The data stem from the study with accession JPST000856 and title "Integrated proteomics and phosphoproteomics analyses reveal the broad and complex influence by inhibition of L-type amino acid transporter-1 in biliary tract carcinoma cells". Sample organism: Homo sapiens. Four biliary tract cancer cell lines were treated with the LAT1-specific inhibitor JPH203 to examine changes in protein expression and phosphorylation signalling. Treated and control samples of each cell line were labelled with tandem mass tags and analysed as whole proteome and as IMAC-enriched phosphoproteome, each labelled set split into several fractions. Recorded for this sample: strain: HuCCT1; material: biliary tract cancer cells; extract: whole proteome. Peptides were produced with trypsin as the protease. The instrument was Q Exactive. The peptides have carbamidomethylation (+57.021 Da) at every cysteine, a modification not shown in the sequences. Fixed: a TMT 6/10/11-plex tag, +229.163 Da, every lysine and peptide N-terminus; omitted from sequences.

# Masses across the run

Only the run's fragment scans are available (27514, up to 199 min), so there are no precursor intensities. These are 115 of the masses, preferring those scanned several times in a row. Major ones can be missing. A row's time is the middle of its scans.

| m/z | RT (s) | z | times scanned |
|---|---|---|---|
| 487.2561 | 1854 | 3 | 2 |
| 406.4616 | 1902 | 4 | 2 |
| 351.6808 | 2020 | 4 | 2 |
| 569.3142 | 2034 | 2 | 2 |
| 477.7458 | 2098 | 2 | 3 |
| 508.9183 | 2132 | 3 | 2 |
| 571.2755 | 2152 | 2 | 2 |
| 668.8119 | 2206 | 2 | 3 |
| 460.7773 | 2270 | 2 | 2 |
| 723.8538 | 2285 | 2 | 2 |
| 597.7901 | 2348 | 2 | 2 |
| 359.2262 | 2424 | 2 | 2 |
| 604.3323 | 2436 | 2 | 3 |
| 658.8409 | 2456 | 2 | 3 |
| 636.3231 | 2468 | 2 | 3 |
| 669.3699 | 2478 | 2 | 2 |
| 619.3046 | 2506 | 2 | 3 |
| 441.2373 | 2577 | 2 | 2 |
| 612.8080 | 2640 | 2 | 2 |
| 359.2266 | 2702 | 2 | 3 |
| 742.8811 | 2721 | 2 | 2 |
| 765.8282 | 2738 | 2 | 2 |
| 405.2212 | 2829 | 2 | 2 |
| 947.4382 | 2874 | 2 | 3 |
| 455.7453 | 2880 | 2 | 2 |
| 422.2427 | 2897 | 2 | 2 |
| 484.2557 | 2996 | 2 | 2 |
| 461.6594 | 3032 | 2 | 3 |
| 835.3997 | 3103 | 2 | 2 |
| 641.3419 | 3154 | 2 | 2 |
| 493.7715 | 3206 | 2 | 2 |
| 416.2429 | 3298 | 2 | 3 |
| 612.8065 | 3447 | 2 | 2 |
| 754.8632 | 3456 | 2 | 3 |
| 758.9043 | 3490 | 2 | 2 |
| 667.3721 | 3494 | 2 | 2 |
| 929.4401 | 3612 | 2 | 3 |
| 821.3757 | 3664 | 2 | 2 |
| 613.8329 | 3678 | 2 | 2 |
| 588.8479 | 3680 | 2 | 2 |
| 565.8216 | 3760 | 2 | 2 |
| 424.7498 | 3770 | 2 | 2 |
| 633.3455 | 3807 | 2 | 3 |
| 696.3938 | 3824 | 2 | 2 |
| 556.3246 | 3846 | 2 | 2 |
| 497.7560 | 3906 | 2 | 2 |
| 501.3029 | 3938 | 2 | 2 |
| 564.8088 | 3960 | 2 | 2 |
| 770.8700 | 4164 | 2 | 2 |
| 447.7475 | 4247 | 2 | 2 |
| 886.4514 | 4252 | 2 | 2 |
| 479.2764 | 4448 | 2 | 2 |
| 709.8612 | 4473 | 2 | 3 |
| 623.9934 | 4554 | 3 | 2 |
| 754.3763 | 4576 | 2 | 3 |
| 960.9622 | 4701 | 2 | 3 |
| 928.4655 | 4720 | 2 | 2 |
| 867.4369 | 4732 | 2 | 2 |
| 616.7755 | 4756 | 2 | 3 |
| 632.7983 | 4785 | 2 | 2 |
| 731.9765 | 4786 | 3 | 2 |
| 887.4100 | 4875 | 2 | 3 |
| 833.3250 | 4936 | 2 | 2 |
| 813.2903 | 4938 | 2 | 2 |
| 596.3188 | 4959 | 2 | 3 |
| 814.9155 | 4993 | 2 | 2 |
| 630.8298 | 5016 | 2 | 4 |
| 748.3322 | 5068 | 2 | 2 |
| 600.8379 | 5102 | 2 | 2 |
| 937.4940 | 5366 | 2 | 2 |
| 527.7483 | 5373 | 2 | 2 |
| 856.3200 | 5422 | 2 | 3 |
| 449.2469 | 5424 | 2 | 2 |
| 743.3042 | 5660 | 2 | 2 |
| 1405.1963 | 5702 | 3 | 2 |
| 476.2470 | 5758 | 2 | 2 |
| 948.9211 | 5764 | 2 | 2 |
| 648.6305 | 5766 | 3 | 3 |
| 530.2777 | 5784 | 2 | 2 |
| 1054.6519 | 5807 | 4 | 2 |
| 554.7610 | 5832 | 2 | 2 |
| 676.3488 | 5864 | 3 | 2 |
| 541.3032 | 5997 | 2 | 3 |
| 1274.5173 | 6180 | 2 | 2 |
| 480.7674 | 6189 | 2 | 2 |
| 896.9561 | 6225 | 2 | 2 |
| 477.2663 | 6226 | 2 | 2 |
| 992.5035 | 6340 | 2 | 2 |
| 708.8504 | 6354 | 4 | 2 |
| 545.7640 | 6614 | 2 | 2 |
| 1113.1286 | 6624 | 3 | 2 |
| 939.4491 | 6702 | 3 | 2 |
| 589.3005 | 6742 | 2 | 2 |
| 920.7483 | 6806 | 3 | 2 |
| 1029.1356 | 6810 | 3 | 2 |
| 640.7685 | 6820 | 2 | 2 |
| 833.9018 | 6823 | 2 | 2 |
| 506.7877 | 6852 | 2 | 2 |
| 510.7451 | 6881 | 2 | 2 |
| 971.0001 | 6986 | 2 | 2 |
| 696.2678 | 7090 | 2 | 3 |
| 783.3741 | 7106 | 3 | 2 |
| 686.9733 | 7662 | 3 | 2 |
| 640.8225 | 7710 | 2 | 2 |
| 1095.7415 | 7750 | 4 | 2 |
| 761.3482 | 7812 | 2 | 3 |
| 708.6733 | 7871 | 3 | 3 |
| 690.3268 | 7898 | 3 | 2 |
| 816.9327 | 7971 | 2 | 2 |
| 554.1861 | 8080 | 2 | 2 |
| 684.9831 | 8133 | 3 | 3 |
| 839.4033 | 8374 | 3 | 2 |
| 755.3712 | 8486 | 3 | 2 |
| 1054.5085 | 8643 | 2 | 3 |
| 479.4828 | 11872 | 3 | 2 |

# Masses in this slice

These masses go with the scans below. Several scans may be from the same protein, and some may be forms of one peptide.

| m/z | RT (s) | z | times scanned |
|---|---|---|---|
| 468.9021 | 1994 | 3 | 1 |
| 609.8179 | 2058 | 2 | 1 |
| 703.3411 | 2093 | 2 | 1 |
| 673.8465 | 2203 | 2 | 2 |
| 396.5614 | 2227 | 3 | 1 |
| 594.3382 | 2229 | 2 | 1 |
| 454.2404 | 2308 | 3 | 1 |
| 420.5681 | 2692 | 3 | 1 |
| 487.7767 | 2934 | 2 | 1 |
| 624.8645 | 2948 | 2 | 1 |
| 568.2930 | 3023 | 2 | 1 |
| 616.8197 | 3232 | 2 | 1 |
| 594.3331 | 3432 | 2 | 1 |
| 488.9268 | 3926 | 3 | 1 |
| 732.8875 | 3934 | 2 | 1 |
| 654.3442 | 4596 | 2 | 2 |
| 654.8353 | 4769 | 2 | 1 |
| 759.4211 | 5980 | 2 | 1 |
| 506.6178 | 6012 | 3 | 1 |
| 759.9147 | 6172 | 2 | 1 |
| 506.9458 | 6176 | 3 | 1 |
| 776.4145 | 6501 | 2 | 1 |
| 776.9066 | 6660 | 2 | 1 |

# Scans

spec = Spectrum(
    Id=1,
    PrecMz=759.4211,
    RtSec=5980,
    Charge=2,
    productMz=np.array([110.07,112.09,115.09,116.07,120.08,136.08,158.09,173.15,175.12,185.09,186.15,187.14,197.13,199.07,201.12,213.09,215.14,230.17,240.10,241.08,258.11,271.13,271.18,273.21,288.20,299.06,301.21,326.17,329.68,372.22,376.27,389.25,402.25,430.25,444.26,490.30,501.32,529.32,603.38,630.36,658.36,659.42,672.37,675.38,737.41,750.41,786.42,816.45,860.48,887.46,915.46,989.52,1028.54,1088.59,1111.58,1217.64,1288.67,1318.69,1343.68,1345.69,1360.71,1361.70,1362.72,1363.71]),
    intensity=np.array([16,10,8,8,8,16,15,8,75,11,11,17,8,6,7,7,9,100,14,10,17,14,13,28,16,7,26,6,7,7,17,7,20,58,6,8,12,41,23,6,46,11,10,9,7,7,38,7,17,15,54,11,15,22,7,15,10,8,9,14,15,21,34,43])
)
Fragment assignments: 112.09 [Imm-R-NH3], 158.09 [y1-NH3], 175.12 [y1], 187.14 [internal-LT-CO], 197.13 [internal-LT-H2O], 215.14 [internal-LT], 230.17 [tag ion], 240.10 [internal-EQ-H2O], 258.11 [internal-EQ], 271.18 [y2-NH3], 273.21 [a1], 288.20 [y2], 301.21 [b1], 372.22 [y3-NH3], 389.25 [y3], 402.25 [a2], 430.25 [b2], 490.30 [y4], 501.32 [a3], 529.32 [b3], 603.38 [y5], 630.36 [a4], 658.36 [b4], 750.41 [prec-H2O 2+], 786.42 [b5], 860.48 [y7], 887.46 [a6], 915.46 [b6], 989.52 [y8], 1028.54 [b7], 1088.59 [y9], 1111.58 [b8-H2O], 1217.64 [y10]
Suggested sequence: AQ(deam)VEQELTTLR
Match confidence: high, 99%
Protein: Plectin (PLEC, Q15149)

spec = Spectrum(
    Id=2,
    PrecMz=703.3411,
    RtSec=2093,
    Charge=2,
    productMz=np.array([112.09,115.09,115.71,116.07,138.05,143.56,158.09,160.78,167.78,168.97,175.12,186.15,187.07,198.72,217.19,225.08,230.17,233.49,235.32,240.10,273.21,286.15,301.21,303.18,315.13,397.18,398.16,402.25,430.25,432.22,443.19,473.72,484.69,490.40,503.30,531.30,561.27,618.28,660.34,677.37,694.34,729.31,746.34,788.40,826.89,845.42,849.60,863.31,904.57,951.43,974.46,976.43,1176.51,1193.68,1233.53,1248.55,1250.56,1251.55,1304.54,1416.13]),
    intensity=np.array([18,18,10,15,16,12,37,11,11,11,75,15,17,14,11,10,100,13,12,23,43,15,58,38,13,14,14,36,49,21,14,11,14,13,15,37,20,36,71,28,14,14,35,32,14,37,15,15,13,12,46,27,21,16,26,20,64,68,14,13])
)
Fragment assignments: 112.09 [Imm-R-NH3], 158.09 [y1-NH3], 175.12 [y1], 187.07 [internal-GE], 230.17 [tag ion], 273.21 [a1], 286.15 [y2-NH3], 301.21 [b1], 303.18 [y2], 315.13 [internal-EQG], 402.25 [a2], 430.25 [b2], 432.22 [y3], 503.30 [a3], 531.30 [b3], 561.27 [y4], 618.28 [y5], 660.34 [b4], 694.34 [prec-H2O 2+], 729.31 [y6-NH3], 746.34 [y6], 788.40 [b5], 845.42 [b6], 974.46 [b7], 976.43 [y8]
Suggested sequence: AETEQGEQ(deam)QR
Match confidence: high, 98%
Protein: Plectin (PLEC, Q15149)

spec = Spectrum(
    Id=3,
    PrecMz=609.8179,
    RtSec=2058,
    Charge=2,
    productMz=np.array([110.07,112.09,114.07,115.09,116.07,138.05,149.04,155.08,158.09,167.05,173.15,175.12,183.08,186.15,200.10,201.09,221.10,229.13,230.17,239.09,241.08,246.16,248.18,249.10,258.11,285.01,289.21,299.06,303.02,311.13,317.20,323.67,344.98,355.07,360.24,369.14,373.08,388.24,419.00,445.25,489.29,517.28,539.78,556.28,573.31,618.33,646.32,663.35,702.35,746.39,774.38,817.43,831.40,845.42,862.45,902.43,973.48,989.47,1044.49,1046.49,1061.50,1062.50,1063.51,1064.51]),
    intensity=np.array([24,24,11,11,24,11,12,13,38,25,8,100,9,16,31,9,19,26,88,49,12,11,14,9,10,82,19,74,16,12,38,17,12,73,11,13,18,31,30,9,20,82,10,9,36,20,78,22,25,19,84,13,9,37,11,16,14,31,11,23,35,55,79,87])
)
Fragment assignments: 112.09 [Imm-R-NH3], 158.09 [y1-NH3], 175.12 [y1], 229.13 [y2-NH3], 230.17 [tag ion], 246.16 [y2], 289.21 [a1], 317.20 [b1], 360.24 [a2], 388.24 [b2], 445.25 [y4], 489.29 [a3], 517.28 [b3], 556.28 [y5-NH3], 573.31 [y5], 618.33 [a4], 646.32 [b4], 702.35 [y6], 746.39 [a5], 774.38 [b5], 817.43 [a6], 831.40 [y7], 845.42 [b6], 902.43 [y8], 973.48 [b7]
Suggested sequence: SAEEQAQAR
Match confidence: high, 99%
Protein: Plectin (PLEC, Q15149)

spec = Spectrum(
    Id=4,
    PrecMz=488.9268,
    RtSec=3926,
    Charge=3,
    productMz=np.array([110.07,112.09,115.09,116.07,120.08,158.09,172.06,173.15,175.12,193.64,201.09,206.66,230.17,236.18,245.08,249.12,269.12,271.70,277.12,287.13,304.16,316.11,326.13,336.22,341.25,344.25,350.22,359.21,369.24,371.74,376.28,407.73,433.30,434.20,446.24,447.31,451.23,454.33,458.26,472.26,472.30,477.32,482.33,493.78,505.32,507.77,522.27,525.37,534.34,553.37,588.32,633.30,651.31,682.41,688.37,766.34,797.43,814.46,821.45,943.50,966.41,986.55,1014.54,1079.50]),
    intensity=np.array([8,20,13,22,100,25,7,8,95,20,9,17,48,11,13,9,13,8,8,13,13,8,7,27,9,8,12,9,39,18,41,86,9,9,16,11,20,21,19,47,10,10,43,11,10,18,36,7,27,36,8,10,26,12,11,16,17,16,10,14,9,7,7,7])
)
Fragment assignments: 112.09 [Imm-R-NH3], 120.08 [Imm-F], 158.09 [y1-NH3], 175.12 [y1], 193.64 [b1 2+], 201.09 [internal-AE], 230.17 [tag ion], 245.08 [internal-ED], 249.12 [internal-FQ(deam)-CO], 277.12 [internal-FQ(deam)], 287.13 [y2-NH3], 304.16 [y2], 316.11 [internal-AED], 350.22 [b4 2+], 407.73 [b5 2+], 434.20 [y3-NH3], 451.23 [y3], 472.26 [b6 2+], 482.33 [b2-NH3], 507.77 [b7 2+], 522.27 [y4], 553.37 [b3-NH3], 633.30 [y5-H2O], 651.31 [y5], 682.41 [b4-NH3], 766.34 [y6], 797.43 [b5-NH3], 814.46 [b5], 943.50 [b6], 966.41 [y8], 986.55 [a7], 1014.54 [b7], 1079.50 [y9]
Suggested sequence: RLAEDEAFQ(deam)R
Match confidence: high, 99%
Protein: Plectin (PLEC, Q15149)

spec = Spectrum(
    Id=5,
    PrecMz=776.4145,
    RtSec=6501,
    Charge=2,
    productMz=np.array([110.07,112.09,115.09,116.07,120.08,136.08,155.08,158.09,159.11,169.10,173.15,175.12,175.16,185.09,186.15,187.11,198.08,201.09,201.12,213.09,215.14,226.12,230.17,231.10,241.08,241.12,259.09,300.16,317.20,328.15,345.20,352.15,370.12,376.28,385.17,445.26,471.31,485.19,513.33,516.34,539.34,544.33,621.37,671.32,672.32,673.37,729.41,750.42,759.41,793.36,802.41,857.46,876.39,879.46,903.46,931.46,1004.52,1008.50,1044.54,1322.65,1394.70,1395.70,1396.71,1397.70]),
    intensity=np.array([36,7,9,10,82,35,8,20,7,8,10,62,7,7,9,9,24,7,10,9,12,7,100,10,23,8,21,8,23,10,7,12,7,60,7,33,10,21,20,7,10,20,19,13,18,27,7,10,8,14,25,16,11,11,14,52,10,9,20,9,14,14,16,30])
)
Fragment assignments: 112.09 [Imm-R-NH3], 120.08 [Imm-F], 158.09 [y1-NH3], 175.12 [y1], 230.17 [tag ion], 317.20 [b1], 445.26 [b2], 516.34 [a3], 544.33 [b3], 621.37 [y5], 673.37 [b4], 750.42 [y6], 802.41 [b5], 879.46 [y7], 903.46 [a6], 931.46 [b6], 1008.50 [y8], 1044.54 [b7]
Suggested sequence: SQVEEELFSVR
Match confidence: high, 99%
Protein: Plectin (PLEC, Q15149)

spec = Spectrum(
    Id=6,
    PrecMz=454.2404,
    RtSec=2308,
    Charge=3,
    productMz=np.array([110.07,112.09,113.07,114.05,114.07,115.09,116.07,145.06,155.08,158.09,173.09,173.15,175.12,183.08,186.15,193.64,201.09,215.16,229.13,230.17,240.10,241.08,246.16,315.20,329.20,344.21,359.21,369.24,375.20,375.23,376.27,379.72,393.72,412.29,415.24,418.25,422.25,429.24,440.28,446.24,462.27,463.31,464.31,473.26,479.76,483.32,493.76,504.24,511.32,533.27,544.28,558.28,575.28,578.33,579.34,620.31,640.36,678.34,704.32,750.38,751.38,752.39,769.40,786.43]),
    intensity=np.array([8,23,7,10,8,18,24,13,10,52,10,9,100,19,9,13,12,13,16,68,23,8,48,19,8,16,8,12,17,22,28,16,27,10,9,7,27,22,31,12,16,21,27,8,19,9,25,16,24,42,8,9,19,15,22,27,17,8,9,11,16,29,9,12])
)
Fragment assignments: 112.09 [Imm-R-NH3], 158.09 [y1-NH3], 175.12 [y1], 193.64 [b1 2+], 229.13 [y2-NH3], 230.17 [tag ion], 246.16 [y2], 329.20 [b4 2+], 375.20 [y3], 393.72 [b5 2+], 429.24 [b6 2+], 440.28 [b2-NH3], 493.76 [b7 2+], 504.24 [y4], 511.32 [b3-NH3], 558.28 [b8 2+], 575.28 [y5], 640.36 [b4-NH3], 704.32 [y6], 769.40 [b5-NH3], 786.43 [b5]
Suggested sequence: RAAEEAEEAR
Match confidence: high, 99%
Protein: Plectin (PLEC, Q15149)

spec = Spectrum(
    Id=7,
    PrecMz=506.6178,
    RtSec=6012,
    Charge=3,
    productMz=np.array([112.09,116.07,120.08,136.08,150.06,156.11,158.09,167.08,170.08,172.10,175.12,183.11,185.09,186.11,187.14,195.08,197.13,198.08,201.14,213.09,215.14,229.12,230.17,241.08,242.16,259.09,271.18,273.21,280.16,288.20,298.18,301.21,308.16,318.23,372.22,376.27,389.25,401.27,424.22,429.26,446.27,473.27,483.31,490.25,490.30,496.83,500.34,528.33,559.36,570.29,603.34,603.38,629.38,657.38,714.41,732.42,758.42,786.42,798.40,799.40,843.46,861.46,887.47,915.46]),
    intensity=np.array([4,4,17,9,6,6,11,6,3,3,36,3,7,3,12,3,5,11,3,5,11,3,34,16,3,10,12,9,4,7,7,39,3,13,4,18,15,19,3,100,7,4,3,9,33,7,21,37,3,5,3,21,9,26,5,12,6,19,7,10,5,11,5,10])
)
Same neutral mass as scan 1, at another charge. A modification may sit on another residue here, which would move the fragments between the two sites. Shared peaks include that scan's b1, b5, b6, y1, y2, y3, y4 and y5.
Fragment assignments: 112.09 [Imm-R-NH3], 158.09 [y1-NH3], 175.12 [y1], 187.14 [internal-LT-CO], 197.13 [internal-LT-H2O], 215.14 [internal-LT], 229.12 [internal-VE], 230.17 [tag ion], 241.08 [internal-EQ(deam)-H2O], 259.09 [internal-EQ(deam)], 271.18 [y2-NH3], 273.21 [a1], 288.20 [y2], 301.21 [b1], 372.22 [y3-NH3], 389.25 [y3], 401.27 [a2], 429.26 [b2], 473.27 [y4-NH3], 490.30 [y4], 500.34 [a3], 528.33 [b3], 603.38 [y5], 629.38 [a4], 657.38 [b4], 714.41 [y6-H2O], 732.42 [y6], 758.42 [a5], 786.42 [b5], 843.46 [y7-H2O], 861.46 [y7], 887.47 [a6], 915.46 [b6]
Suggested sequence: AQVEQ(deam)ELTTLR
Match confidence: high, 99%
Protein: Plectin (PLEC, Q15149)

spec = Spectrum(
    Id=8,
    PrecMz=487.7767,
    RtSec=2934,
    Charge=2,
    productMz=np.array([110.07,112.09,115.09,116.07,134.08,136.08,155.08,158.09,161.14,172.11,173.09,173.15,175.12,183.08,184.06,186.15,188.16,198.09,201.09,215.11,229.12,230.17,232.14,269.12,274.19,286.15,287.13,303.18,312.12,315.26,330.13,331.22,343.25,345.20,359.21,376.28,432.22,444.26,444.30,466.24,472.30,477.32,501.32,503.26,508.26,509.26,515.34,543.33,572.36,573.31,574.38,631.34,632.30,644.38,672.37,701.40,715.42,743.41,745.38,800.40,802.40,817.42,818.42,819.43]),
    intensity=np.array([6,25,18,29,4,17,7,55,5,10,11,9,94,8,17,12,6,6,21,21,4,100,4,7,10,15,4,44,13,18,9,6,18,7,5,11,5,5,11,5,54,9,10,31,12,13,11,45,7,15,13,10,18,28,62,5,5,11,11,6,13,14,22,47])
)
Fragment assignments: 112.09 [Imm-R-NH3], 158.09 [y1-NH3], 173.09 [internal-EA-CO], 175.12 [y1], 183.08 [internal-EA-H2O], 201.09 [internal-EA], 215.11 [y2-NH3], 230.17 [tag ion], 232.14 [y2], 286.15 [y3-NH3], 303.18 [y3], 312.12 [internal-EAE-H2O], 315.26 [a1], 330.13 [internal-EAE], 343.25 [b1], 432.22 [y4], 444.30 [a2], 472.30 [b2], 503.26 [y5], 515.34 [a3], 543.33 [b3], 632.30 [y6], 644.38 [a4], 672.37 [b4], 715.42 [a5], 743.41 [b5]
Suggested sequence: LEAEAGR
Match confidence: high, 99%
Protein: Plectin (PLEC, Q15149) (or a close relative)

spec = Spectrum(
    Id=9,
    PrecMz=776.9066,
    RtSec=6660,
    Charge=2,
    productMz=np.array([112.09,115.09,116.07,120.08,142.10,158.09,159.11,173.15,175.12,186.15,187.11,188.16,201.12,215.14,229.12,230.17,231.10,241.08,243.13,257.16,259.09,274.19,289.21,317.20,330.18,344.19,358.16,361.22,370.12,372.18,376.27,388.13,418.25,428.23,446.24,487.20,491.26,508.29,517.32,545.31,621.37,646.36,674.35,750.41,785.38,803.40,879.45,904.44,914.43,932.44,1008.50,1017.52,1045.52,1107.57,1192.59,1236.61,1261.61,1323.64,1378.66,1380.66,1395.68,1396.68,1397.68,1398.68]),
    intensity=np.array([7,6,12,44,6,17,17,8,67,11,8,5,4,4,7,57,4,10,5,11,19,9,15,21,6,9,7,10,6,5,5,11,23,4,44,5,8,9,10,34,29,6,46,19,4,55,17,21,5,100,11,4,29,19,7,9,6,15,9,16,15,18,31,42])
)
Relative to scan 5, the neutral mass is about 0.98 Da heavier. The peaks in common include that scan's b1, y1, y5, y6, y7 and y8. Shifted by that mass: scan 5's b2 to 446.24, b3 to 545.31, b4 to 674.35, b5 to 803.40, b6 to 932.44.
Fragment assignments: 112.09 [Imm-R-NH3], 120.08 [Imm-F], 158.09 [y1-NH3], 159.11 [internal-SV-CO], 175.12 [y1], 187.11 [internal-SV], 201.12 [internal-Q(deam)V-CO], 215.14 [internal-EL-CO], 229.12 [internal-Q(deam)V], 230.17 [tag ion], 231.10 [internal-EE-CO], 241.08 [internal-EE-H2O], 243.13 [internal-EL], 257.16 [y2-NH3], 259.09 [internal-EE], 274.19 [y2], 289.21 [a1], 317.20 [b1], 344.19 [y3-NH3], 358.16 [internal-Q(deam)VE], 361.22 [y3], 370.12 [internal-EEE-H2O], 372.18 [internal-EEL], 388.13 [internal-EEE], 418.25 [a2], 428.23 [b2-H2O], 446.24 [b2], 487.20 [internal-Q(deam)VEE], 491.26 [y4-NH3], 508.29 [y4], 517.32 [a3], 545.31 [b3], 621.37 [y5], 646.36 [a4], 674.35 [b4], 750.41 [y6], 785.38 [b5-H2O], 803.40 [b5], 879.45 [y7], 904.44 [a6], 914.43 [b6-H2O], 932.44 [b6], 1008.50 [y8], 1017.52 [a7], 1045.52 [b7], 1107.57 [y9], 1192.59 [b8], 1236.61 [y10], 1261.61 [b9-H2O]
Suggested sequence: SQ(deam)VEEELFSVR
Match confidence: high, 99%
Protein: Plectin (PLEC, Q15149)

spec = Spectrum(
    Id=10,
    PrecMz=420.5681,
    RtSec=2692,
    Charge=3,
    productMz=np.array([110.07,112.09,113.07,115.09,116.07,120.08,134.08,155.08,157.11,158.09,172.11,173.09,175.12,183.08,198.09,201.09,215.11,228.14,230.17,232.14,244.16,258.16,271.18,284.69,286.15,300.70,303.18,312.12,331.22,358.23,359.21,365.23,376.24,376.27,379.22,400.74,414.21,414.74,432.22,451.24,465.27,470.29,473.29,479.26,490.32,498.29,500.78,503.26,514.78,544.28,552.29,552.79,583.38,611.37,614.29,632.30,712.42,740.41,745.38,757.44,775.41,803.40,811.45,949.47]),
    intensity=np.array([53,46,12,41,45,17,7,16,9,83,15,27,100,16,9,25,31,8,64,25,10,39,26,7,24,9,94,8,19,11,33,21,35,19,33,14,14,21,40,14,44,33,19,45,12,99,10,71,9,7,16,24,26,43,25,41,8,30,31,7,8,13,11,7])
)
Compared with scan 8, this peptide measures about 285.14 Da heavier. Shared peaks include that scan's y1, y2, y3, y4, y5 and y6. Shifted by that mass: scan 8's b2 to 757.44 (b4 here).
Fragment assignments: 112.09 [Imm-R-NH3], 157.11 [y1-H2O], 158.09 [y1-NH3], 173.09 [internal-EA-CO], 175.12 [y1], 183.08 [internal-EA-H2O], 201.09 [internal-EA], 215.11 [y2-NH3], 230.17 [tag ion], 232.14 [y2], 258.16 [b2 2+], 286.15 [y3-NH3], 303.18 [y3], 331.22 [a1], 359.21 [b1], 379.22 [b4 2+], 414.21 [y4-H2O], 414.74 [b5 2+], 432.22 [y4], 451.24 [y8 2+], 479.26 [b6 2+], 498.29 [b2-NH3], 503.26 [y5], 514.78 [b7 2+], 611.37 [b3-NH3], 614.29 [y6-H2O], 632.30 [y6], 740.41 [b4-NH3], 745.38 [y7], 757.44 [b4], 811.45 [b5-NH3]
Suggested sequence: Q(deam)RLEAEAGR
Match confidence: high, 99%
Protein: Plectin (PLEC, Q15149)

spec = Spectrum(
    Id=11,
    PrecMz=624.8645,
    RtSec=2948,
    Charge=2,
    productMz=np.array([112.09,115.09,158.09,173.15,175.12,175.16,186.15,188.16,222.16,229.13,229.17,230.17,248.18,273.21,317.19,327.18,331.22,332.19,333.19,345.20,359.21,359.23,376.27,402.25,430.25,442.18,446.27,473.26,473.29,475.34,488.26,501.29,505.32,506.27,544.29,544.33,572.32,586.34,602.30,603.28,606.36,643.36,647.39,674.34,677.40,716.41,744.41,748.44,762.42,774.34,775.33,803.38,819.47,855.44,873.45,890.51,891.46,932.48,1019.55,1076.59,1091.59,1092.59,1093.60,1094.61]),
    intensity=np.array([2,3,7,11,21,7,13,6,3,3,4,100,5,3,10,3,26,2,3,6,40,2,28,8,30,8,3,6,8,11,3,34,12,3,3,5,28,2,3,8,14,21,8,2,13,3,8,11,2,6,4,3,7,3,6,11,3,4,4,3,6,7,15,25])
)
Fragment assignments: 230.17 [tag ion], 331.22 [a1], 359.21 [b1], 376.27 [y1], 402.25 [a2], 430.25 [b2], 473.29 [a3], 501.29 [b3], 505.32 [y2], 544.33 [a4], 572.32 [b4], 606.36 [y3], 643.36 [b5], 677.40 [y4], 716.41 [a6], 744.41 [b6], 748.44 [y5], 819.47 [y6], 855.44 [b7-H2O], 873.45 [b7], 890.51 [y7]
Suggested sequence: EAAAATQ(deam)K
Match confidence: high, 99%
Protein: Plectin (PLEC, Q15149)

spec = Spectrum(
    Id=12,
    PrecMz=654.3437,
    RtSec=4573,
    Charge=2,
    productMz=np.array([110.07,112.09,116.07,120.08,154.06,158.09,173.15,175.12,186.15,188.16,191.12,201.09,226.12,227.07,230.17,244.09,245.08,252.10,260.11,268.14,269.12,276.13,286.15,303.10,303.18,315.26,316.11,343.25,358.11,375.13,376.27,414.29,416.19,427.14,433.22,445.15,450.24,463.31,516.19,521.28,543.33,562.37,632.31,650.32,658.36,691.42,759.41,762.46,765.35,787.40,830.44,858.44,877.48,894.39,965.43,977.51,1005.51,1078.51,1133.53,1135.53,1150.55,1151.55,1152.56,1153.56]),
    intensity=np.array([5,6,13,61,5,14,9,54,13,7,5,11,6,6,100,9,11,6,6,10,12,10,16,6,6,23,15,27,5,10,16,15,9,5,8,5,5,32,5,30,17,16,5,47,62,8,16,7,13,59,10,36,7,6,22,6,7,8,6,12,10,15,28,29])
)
Fragment assignments: 112.09 [Imm-R-NH3], 120.08 [Imm-F], 158.09 [y1-NH3], 175.12 [y1], 201.09 [internal-AE], 227.07 [internal-ED-H2O], 230.17 [tag ion], 245.08 [internal-ED], 276.13 [internal-FQ], 286.15 [y2-NH3], 303.18 [y2], 315.26 [a1], 316.11 [internal-AED], 343.25 [b1], 414.29 [b2], 433.22 [y3-NH3], 445.15 [internal-AEDE], 450.24 [y3], 521.28 [y4], 543.33 [b3], 632.31 [y5-H2O], 650.32 [y5], 658.36 [b4], 759.41 [a5], 765.35 [y6], 787.40 [b5], 830.44 [a6], 858.44 [b6], 894.39 [y7], 965.43 [y8], 977.51 [a7], 1005.51 [b7]
Suggested sequence: LAEDEAFQR
Match confidence: high, 99%
Protein: Plectin (PLEC, Q15149)

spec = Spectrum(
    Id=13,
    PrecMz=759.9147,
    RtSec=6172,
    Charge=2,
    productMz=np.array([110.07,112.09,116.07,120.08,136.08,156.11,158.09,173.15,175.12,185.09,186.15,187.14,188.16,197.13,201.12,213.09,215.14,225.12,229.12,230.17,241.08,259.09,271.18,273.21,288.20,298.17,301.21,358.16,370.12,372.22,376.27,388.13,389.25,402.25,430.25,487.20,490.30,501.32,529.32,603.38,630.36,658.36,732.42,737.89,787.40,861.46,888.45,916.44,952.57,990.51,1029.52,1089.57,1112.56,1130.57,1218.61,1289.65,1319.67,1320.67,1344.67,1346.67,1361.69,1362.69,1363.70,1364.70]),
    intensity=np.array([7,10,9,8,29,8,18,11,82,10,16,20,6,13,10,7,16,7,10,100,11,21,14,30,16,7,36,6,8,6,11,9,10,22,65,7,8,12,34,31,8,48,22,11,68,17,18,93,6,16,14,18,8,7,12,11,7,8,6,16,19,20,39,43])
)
Against scan 7, the neutral mass is about 0.98 Da heavier. Shared peaks include scan 7's b1, y1, y2, y3, y4, y5, y6 and y7. Shifted by that mass: that scan's b2 to 430.25, b3 to 529.32, b4 to 658.36, b5 to 787.40, b6 to 916.44.
Fragment assignments: 112.09 [Imm-R-NH3], 158.09 [y1-NH3], 175.12 [y1], 187.14 [internal-LT-CO], 197.13 [internal-LT-H2O], 201.12 [internal-Q(deam)V-CO], 215.14 [internal-LT], 229.12 [internal-Q(deam)V], 230.17 [tag ion], 241.08 [internal-EQ(deam)-H2O], 259.09 [internal-EQ(deam)], 271.18 [y2-NH3], 273.21 [a1], 288.20 [y2], 301.21 [b1], 358.16 [internal-Q(deam)VE], 370.12 [internal-EQ(deam)E-H2O], 372.22 [y3-NH3], 388.13 [internal-EQ(deam)E], 389.25 [y3], 402.25 [a2], 430.25 [b2], 487.20 [internal-Q(deam)VEQ(deam)], 490.30 [y4], 501.32 [a3], 529.32 [b3], 603.38 [y5], 630.36 [a4], 658.36 [b4], 732.42 [y6], 787.40 [b5], 861.46 [y7], 888.45 [a6], 916.44 [b6], 990.51 [y8], 1029.52 [b7], 1089.57 [y9], 1112.56 [b8-H2O], 1130.57 [b8], 1218.61 [y10]
Suggested sequence: AQ(deam)VEQ(deam)ELTTLR
Match confidence: high, 99%
Protein: Plectin (PLEC, Q15149)

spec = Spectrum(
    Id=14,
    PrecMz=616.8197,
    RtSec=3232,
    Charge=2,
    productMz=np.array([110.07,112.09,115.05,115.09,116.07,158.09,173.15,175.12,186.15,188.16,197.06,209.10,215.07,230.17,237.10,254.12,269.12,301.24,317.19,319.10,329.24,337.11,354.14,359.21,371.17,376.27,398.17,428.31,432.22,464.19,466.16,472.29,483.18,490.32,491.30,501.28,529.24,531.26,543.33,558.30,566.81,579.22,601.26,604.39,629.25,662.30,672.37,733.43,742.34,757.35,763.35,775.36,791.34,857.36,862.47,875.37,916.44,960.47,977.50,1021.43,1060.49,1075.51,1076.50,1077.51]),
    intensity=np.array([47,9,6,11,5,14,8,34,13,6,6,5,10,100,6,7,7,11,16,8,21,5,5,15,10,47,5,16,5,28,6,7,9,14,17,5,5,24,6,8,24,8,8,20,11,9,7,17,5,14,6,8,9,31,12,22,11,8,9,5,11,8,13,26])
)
Fragment assignments: 112.09 [Imm-R-NH3], 158.09 [y1-NH3], 175.12 [y1], 230.17 [tag ion], 317.19 [y3], 359.21 [b1], 432.22 [y4], 472.29 [b2], 543.33 [b3], 672.37 [b4], 916.44 [b6]
Suggested sequence: Q(deam)LAEEDAAR
Match confidence: fairly high, 90%
Protein: Plectin (PLEC, Q15149)

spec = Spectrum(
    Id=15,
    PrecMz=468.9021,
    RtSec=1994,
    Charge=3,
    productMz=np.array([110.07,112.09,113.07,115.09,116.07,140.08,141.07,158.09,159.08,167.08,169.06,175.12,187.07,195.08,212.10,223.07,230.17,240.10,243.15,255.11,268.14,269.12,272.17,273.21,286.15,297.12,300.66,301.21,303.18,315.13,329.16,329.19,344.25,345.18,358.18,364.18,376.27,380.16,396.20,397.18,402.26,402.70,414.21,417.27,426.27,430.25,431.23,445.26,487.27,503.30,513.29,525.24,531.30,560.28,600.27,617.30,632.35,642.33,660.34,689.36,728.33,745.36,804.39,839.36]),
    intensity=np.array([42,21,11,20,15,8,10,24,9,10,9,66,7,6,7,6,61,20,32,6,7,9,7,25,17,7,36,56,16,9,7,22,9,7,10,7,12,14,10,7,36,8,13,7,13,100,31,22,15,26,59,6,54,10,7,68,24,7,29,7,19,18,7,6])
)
Relative to scan 2, this peptide measures about 0.98 Da lighter. Shared peaks include that scan's b1, b2, b3, b4, y1 and y2. Shifted by that mass: scan 2's y3 to 431.23, y4 to 560.28, y5 to 617.30, y6 to 745.36.
Fragment assignments: 112.09 [Imm-R-NH3], 158.09 [y1-NH3], 159.08 [internal-GE-CO], 169.06 [internal-GE-H2O], 175.12 [y1], 187.07 [internal-GE], 230.17 [tag ion], 273.21 [a1], 286.15 [y2-NH3], 297.12 [internal-EQG-H2O], 301.21 [b1], 303.18 [y2], 315.13 [internal-EQG], 364.18 [y6-H2O 2+], 402.26 [a2], 414.21 [y3-NH3], 430.25 [b2], 431.23 [y3], 503.30 [a3], 513.29 [b3-H2O], 531.30 [b3], 560.28 [y4], 600.27 [y5-NH3], 617.30 [y5], 632.35 [a4], 642.33 [b4-H2O], 660.34 [b4], 728.33 [y6-NH3], 745.36 [y6]
Suggested sequence: AETEQGEQQR
Match confidence: high, 99%
Protein: Plectin (PLEC, Q15149)

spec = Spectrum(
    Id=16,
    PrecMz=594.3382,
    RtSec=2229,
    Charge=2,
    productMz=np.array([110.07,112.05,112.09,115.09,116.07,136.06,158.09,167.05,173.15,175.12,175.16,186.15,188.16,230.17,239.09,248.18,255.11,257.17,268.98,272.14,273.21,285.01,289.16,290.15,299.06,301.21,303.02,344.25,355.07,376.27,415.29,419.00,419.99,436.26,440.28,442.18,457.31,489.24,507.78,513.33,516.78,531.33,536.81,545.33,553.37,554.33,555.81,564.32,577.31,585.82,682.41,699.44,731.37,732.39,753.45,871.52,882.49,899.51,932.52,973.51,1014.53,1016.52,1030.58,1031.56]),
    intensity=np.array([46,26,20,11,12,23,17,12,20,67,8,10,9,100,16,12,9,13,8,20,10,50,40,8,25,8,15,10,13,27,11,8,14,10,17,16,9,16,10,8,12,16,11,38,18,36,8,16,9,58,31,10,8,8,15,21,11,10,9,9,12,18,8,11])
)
Fragment assignments: 112.09 [Imm-R-NH3], 158.09 [y1-NH3], 175.12 [y1], 230.17 [tag ion], 272.14 [y2-NH3], 273.21 [a1], 289.16 [y2], 301.21 [b1], 440.28 [b2-NH3], 457.31 [b2], 489.24 [y4], 553.37 [b3-NH3], 585.82 [prec-NH3 2+], 682.41 [b4-NH3], 699.44 [b4], 731.37 [y6], 753.45 [b5-NH3], 871.52 [a6], 882.49 [b6-NH3], 899.51 [b6]
Suggested sequence: ARIEAENR
Match confidence: high, 98%
Protein: Plectin (PLEC, Q15149)

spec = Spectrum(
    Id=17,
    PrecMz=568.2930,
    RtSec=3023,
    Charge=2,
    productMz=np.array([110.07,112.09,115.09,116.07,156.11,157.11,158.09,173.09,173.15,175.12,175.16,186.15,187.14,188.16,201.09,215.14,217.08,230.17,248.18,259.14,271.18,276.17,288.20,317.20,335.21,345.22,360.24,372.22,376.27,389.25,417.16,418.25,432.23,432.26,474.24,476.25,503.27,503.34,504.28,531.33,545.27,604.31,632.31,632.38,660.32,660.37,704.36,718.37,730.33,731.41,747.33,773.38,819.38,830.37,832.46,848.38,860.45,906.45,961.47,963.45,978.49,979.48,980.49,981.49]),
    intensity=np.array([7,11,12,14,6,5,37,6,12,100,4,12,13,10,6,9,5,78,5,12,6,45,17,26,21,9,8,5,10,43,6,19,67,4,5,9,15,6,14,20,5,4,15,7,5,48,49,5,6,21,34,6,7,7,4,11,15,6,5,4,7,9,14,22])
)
Fragment assignments: 112.09 [Imm-R-NH3], 157.11 [y1-H2O], 158.09 [y1-NH3], 173.09 [internal-AE-CO], 175.12 [y1], 187.14 [internal-TL-CO], 201.09 [internal-AE], 215.14 [internal-TL], 217.08 [internal-DT], 230.17 [tag ion], 271.18 [y2-NH3], 288.20 [y2], 317.20 [b1], 372.22 [y3-NH3], 389.25 [y3], 417.16 [internal-AEDT], 432.23 [b2], 503.27 [b3], 504.28 [y4], 604.31 [a4], 632.31 [b4], 704.36 [y6], 747.33 [b5], 819.38 [y7], 830.37 [b6-H2O], 848.38 [b6], 961.47 [b7]
Suggested sequence: SN(deam)AEDTLR
Match confidence: high, 99%
Protein: Plectin (PLEC, Q15149)

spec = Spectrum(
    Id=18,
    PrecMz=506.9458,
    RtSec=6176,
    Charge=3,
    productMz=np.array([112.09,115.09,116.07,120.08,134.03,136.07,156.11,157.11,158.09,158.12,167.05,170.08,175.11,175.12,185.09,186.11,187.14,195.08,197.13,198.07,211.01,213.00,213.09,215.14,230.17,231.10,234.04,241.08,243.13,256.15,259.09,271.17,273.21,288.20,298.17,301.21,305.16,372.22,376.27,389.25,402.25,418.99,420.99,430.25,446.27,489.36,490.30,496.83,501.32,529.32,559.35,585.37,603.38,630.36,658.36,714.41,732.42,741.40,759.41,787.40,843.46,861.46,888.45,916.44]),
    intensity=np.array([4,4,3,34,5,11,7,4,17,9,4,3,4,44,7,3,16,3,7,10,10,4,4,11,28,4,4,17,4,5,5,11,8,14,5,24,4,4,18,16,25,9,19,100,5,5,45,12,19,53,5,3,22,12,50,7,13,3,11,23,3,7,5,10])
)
Same neutral mass as scan 13, in a different charge state and at about the same time. The peaks in common include that scan's b6, y1, y2, y3, y4, y5, y6 and y7.
Fragment assignments: 112.09 [Imm-R-NH3], 157.11 [y1-H2O], 158.09 [y1-NH3], 175.12 [y1], 187.14 [internal-LT-CO], 197.13 [internal-LT-H2O], 215.14 [internal-LT], 230.17 [tag ion], 231.10 [internal-EQ(deam)-CO], 241.08 [internal-EQ(deam)-H2O], 243.13 [internal-EL], 259.09 [internal-EQ(deam)], 271.17 [y2-NH3], 273.21 [a1], 288.20 [y2], 301.21 [b1], 372.22 [y3-NH3], 389.25 [y3], 402.25 [a2], 430.25 [b2], 490.30 [y4], 501.32 [a3], 529.32 [b3], 585.37 [y5-H2O], 603.38 [y5], 630.36 [a4], 658.36 [b4], 714.41 [y6-H2O], 732.42 [y6], 759.41 [a5], 787.40 [b5], 843.46 [y7-H2O], 861.46 [y7], 888.45 [a6], 916.44 [b6]
Suggested sequence: AQ(deam)VEQ(deam)ELTTLR
Match confidence: high, 99%
Protein: Plectin (PLEC, Q15149)

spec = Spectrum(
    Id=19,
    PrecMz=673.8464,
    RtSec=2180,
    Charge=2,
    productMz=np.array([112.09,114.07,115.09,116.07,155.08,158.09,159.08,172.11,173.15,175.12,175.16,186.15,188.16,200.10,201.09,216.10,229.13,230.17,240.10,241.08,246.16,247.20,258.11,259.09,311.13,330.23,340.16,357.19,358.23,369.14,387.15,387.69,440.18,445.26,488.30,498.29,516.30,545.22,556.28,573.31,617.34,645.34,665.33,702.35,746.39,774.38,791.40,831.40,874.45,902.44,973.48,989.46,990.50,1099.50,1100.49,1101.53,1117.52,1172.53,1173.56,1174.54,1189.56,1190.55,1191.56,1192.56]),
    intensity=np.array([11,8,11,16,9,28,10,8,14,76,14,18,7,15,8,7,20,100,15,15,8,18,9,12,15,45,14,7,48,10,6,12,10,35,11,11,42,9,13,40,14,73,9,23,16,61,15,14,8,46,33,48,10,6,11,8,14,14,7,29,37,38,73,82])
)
Compared with scan 3, this peptide measures about 128.06 Da heavier. Recurring here: that scan's y1, y2, y5, y6 and y7. Moved by the same mass: scan 3's b1 to 445.26 (b2 here), b2 to 516.30 (b3 here), b3 to 645.34 (b4 here), b4 to 774.38 (b5 here), b5 to 902.44 (b6 here).
Fragment assignments: 112.09 [Imm-R-NH3], 158.09 [y1-NH3], 159.08 [internal-SA], 172.11 [internal-QA-CO], 175.12 [y1], 200.10 [internal-QA], 201.09 [internal-AE], 229.13 [y2-NH3], 230.17 [tag ion], 240.10 [internal-EQ-H2O], 241.08 [internal-EE-H2O], 246.16 [y2], 258.11 [internal-EQ], 259.09 [internal-EE], 330.23 [a1], 357.19 [y3-NH3], 358.23 [b1], 369.14 [internal-EEQ-H2O], 387.15 [internal-EEQ], 445.26 [b2], 488.30 [a3], 498.29 [b3-H2O], 516.30 [b3], 556.28 [y5-NH3], 573.31 [y5], 617.34 [a4], 645.34 [b4], 665.33 [prec-NH3 2+], 702.35 [y6], 746.39 [a5], 774.38 [b5], 831.40 [y7], 874.45 [a6], 902.44 [b6], 973.48 [b7], 989.46 [y9], 1101.53 [b8]
Suggested sequence: QSAEEQAQAR
Match confidence: high, 99%
Protein: Plectin (PLEC, Q15149)

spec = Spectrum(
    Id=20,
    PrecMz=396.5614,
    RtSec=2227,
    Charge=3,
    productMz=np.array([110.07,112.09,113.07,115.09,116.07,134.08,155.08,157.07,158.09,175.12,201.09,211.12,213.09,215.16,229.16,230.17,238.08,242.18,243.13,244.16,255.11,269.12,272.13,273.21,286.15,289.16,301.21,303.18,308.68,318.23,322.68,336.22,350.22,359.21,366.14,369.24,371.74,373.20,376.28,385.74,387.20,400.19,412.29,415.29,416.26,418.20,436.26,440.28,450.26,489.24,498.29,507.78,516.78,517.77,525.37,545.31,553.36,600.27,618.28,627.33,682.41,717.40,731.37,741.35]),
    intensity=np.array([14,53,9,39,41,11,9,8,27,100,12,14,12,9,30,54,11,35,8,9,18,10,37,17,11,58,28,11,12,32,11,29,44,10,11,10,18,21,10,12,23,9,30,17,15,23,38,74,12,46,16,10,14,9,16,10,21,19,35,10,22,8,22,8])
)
The same neutral mass as scan 16, at another charge and at about the same time. Shared peaks include that scan's b1, y1, y2, y4 and y6.
Fragment assignments: 112.09 [Imm-R-NH3], 158.09 [y1-NH3], 175.12 [y1], 201.09 [internal-EA], 229.16 [b2 2+], 230.17 [tag ion], 243.13 [internal-IE], 272.13 [y2-NH3], 273.21 [a1], 289.16 [y2], 301.21 [b1], 350.22 [b4 2+], 385.74 [b5 2+], 400.19 [y3-H2O], 418.20 [y3], 440.28 [b2-NH3], 450.26 [b6 2+], 489.24 [y4], 553.36 [b3-NH3], 600.27 [y5-H2O], 618.28 [y5], 682.41 [b4-NH3], 731.37 [y6]
Suggested sequence: ARIEAENR
Match confidence: high, 99%
Protein: Plectin (PLEC, Q15149)

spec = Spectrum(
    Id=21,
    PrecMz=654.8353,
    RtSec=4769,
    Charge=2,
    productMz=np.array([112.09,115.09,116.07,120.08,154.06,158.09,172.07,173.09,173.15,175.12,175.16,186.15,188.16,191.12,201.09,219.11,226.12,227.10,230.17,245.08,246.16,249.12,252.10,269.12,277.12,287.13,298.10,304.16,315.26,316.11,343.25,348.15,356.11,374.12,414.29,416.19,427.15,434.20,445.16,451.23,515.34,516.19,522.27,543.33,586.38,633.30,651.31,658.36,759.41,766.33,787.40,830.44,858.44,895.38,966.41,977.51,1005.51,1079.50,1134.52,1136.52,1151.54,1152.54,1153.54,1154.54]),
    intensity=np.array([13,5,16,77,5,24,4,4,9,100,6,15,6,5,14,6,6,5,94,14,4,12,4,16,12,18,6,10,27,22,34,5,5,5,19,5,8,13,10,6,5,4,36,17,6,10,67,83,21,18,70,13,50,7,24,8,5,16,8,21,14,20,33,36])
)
Against scan 12, this peptide measures about 0.98 Da heavier. Recurring here: scan 12's b1, b2, b3, b4, b5, b6, b7 and y1. Shifted by that mass: that scan's y2 to 304.16, y3 to 451.23, y4 to 522.27, y5 to 651.31, y6 to 766.33.
Fragment assignments: 112.09 [Imm-R-NH3], 120.08 [Imm-F], 158.09 [y1-NH3], 173.09 [internal-AE-CO], 175.12 [y1], 191.12 [internal-AF-CO], 201.09 [internal-AE], 219.11 [internal-AF], 230.17 [tag ion], 245.08 [internal-ED], 249.12 [internal-FQ(deam)-CO], 277.12 [internal-FQ(deam)], 287.13 [y2-NH3], 298.10 [internal-AED-H2O], 304.16 [y2], 315.26 [a1], 316.11 [internal-AED], 343.25 [b1], 348.15 [internal-EAF], 356.11 [internal-EDE-H2O], 374.12 [internal-EDE], 414.29 [b2], 434.20 [y3-NH3], 445.16 [internal-AEDE], 451.23 [y3], 515.34 [a3], 522.27 [y4], 543.33 [b3], 633.30 [y5-H2O], 651.31 [y5], 658.36 [b4], 759.41 [a5], 766.33 [y6], 787.40 [b5], 830.44 [a6], 858.44 [b6], 895.38 [y7], 966.41 [y8], 977.51 [a7], 1005.51 [b7]
Suggested sequence: LAEDEAFQ(deam)R
Match confidence: high, 99%
Protein: Plectin (PLEC, Q15149)

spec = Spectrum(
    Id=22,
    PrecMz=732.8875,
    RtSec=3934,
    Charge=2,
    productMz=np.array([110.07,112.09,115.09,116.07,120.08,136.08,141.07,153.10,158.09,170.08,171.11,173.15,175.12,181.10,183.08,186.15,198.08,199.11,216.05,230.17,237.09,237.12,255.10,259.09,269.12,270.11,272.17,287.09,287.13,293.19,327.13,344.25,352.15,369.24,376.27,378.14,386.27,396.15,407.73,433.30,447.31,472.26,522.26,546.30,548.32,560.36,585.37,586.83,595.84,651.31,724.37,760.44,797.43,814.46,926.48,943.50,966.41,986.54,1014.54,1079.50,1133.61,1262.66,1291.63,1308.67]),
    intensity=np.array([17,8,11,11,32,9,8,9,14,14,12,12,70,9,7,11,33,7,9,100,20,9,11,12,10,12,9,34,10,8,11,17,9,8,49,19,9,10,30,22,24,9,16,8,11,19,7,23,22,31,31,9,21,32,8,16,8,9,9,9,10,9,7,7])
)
The same neutral mass as scan 4, in a different charge state and at about the same time. Shared peaks include that scan's b6, b6 2+, b7, y1, y4, y5, y8 and y9.
Fragment assignments: 112.09 [Imm-R-NH3], 120.08 [Imm-F], 158.09 [y1-NH3], 175.12 [y1], 230.17 [tag ion], 287.13 [y2-NH3], 386.27 [b1], 407.73 [b5 2+], 472.26 [b6 2+], 522.26 [y4], 651.31 [y5], 724.37 [prec-NH3 2+], 797.43 [b5-NH3], 814.46 [b5], 926.48 [b6-NH3], 943.50 [b6], 966.41 [y8], 986.54 [a7], 1014.54 [b7], 1079.50 [y9]
Suggested sequence: RLAEDEAFQ(deam)R
Match confidence: high, 99%
Protein: Plectin (PLEC, Q15149)

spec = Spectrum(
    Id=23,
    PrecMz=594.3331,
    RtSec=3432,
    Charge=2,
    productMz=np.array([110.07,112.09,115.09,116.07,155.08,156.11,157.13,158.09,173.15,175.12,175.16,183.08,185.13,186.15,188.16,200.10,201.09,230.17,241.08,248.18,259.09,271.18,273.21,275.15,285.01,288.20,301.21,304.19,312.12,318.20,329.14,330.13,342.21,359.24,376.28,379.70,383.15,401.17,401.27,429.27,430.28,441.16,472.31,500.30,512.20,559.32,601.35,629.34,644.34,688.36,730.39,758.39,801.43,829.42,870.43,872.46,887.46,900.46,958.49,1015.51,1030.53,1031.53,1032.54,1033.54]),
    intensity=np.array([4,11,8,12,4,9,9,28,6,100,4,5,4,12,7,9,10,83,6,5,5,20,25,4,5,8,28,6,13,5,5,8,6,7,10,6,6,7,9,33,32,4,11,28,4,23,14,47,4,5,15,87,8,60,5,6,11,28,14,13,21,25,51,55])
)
Fragment assignments: 112.09 [Imm-R-NH3], 157.13 [internal-AL-CO], 158.09 [y1-NH3], 175.12 [y1], 183.08 [internal-AE-H2O], 185.13 [internal-AL], 200.10 [internal-QA], 201.09 [internal-AE], 230.17 [tag ion], 241.08 [internal-EQ(deam)-H2O], 259.09 [internal-EQ(deam)], 271.18 [y2-NH3], 273.21 [a1], 288.20 [y2], 301.21 [b1], 312.12 [internal-AEQ(deam)-H2O], 329.14 [internal-QAE], 330.13 [internal-AEQ(deam)], 342.21 [y3-NH3], 359.24 [y3], 401.17 [internal-AEQ(deam)A], 401.27 [a2], 429.27 [b2], 430.28 [y4], 472.31 [a3], 500.30 [b3], 559.32 [y5], 601.35 [a4], 629.34 [b4], 688.36 [y6], 730.39 [a5], 758.39 [b5], 801.43 [a6], 829.42 [b6], 870.43 [y8-NH3], 872.46 [a7], 887.46 [y8], 900.46 [b7]
Suggested sequence: AQAEQ(deam)AALR
Match confidence: high, 99%
Protein: Plectin (PLEC, Q15149)

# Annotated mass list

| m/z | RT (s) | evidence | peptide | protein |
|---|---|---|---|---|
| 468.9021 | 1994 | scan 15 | AETEQGEQQR | PLEC |
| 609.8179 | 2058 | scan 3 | SAEEQAQAR | PLEC |
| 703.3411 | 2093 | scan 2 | AETEQGEQ(deam)QR | PLEC |
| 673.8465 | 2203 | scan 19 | QSAEEQAQAR | PLEC |
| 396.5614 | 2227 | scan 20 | ARIEAENR | PLEC |
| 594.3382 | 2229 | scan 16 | ARIEAENR | PLEC |
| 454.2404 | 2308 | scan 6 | RAAEEAEEAR | PLEC |
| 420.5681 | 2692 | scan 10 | Q(deam)RLEAEAGR | PLEC |
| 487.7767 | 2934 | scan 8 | LEAEAGR | PLEC (or a close relative) |
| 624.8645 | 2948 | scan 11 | EAAAATQ(deam)K | PLEC |
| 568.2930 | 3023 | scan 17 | SN(deam)AEDTLR | PLEC |
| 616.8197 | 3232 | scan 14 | Q(deam)LAEEDAAR | PLEC |
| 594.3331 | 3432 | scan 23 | AQAEQ(deam)AALR | PLEC |
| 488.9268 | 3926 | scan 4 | RLAEDEAFQ(deam)R | PLEC |
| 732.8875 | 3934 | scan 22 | RLAEDEAFQ(deam)R | PLEC |
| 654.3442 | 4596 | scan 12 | LAEDEAFQR | PLEC |
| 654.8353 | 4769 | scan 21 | LAEDEAFQ(deam)R | PLEC |
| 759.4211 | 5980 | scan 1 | AQ(deam)VEQELTTLR | PLEC |
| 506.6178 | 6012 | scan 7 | AQVEQ(deam)ELTTLR | PLEC |
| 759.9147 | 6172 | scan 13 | AQ(deam)VEQ(deam)ELTTLR | PLEC |
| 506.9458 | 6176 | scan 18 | AQ(deam)VEQ(deam)ELTTLR | PLEC |
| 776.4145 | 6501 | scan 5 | SQVEEELFSVR | PLEC |
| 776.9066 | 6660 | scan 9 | SQ(deam)VEEELFSVR | PLEC |

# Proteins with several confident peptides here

- Scans 1, 2, 3, 4, 5, 6, 7, 8, 9, 10, 11, 12, 13, 14, 15, 16, 17, 18, 19, 20, 21, 22 and 23: 15 peptides of Plectin (PLEC, Q15149). These scans cover residues 1857-1866, 1879-1886, 1924-1932, 1955-1963, 2005-2014, 2090-2097, 2225-2234, 2256-2265, 2287-2295, 2319-2329, 2361-2371 and 2382-2389 of its 4684 residues. 1 of the peptides could also come from a close relative.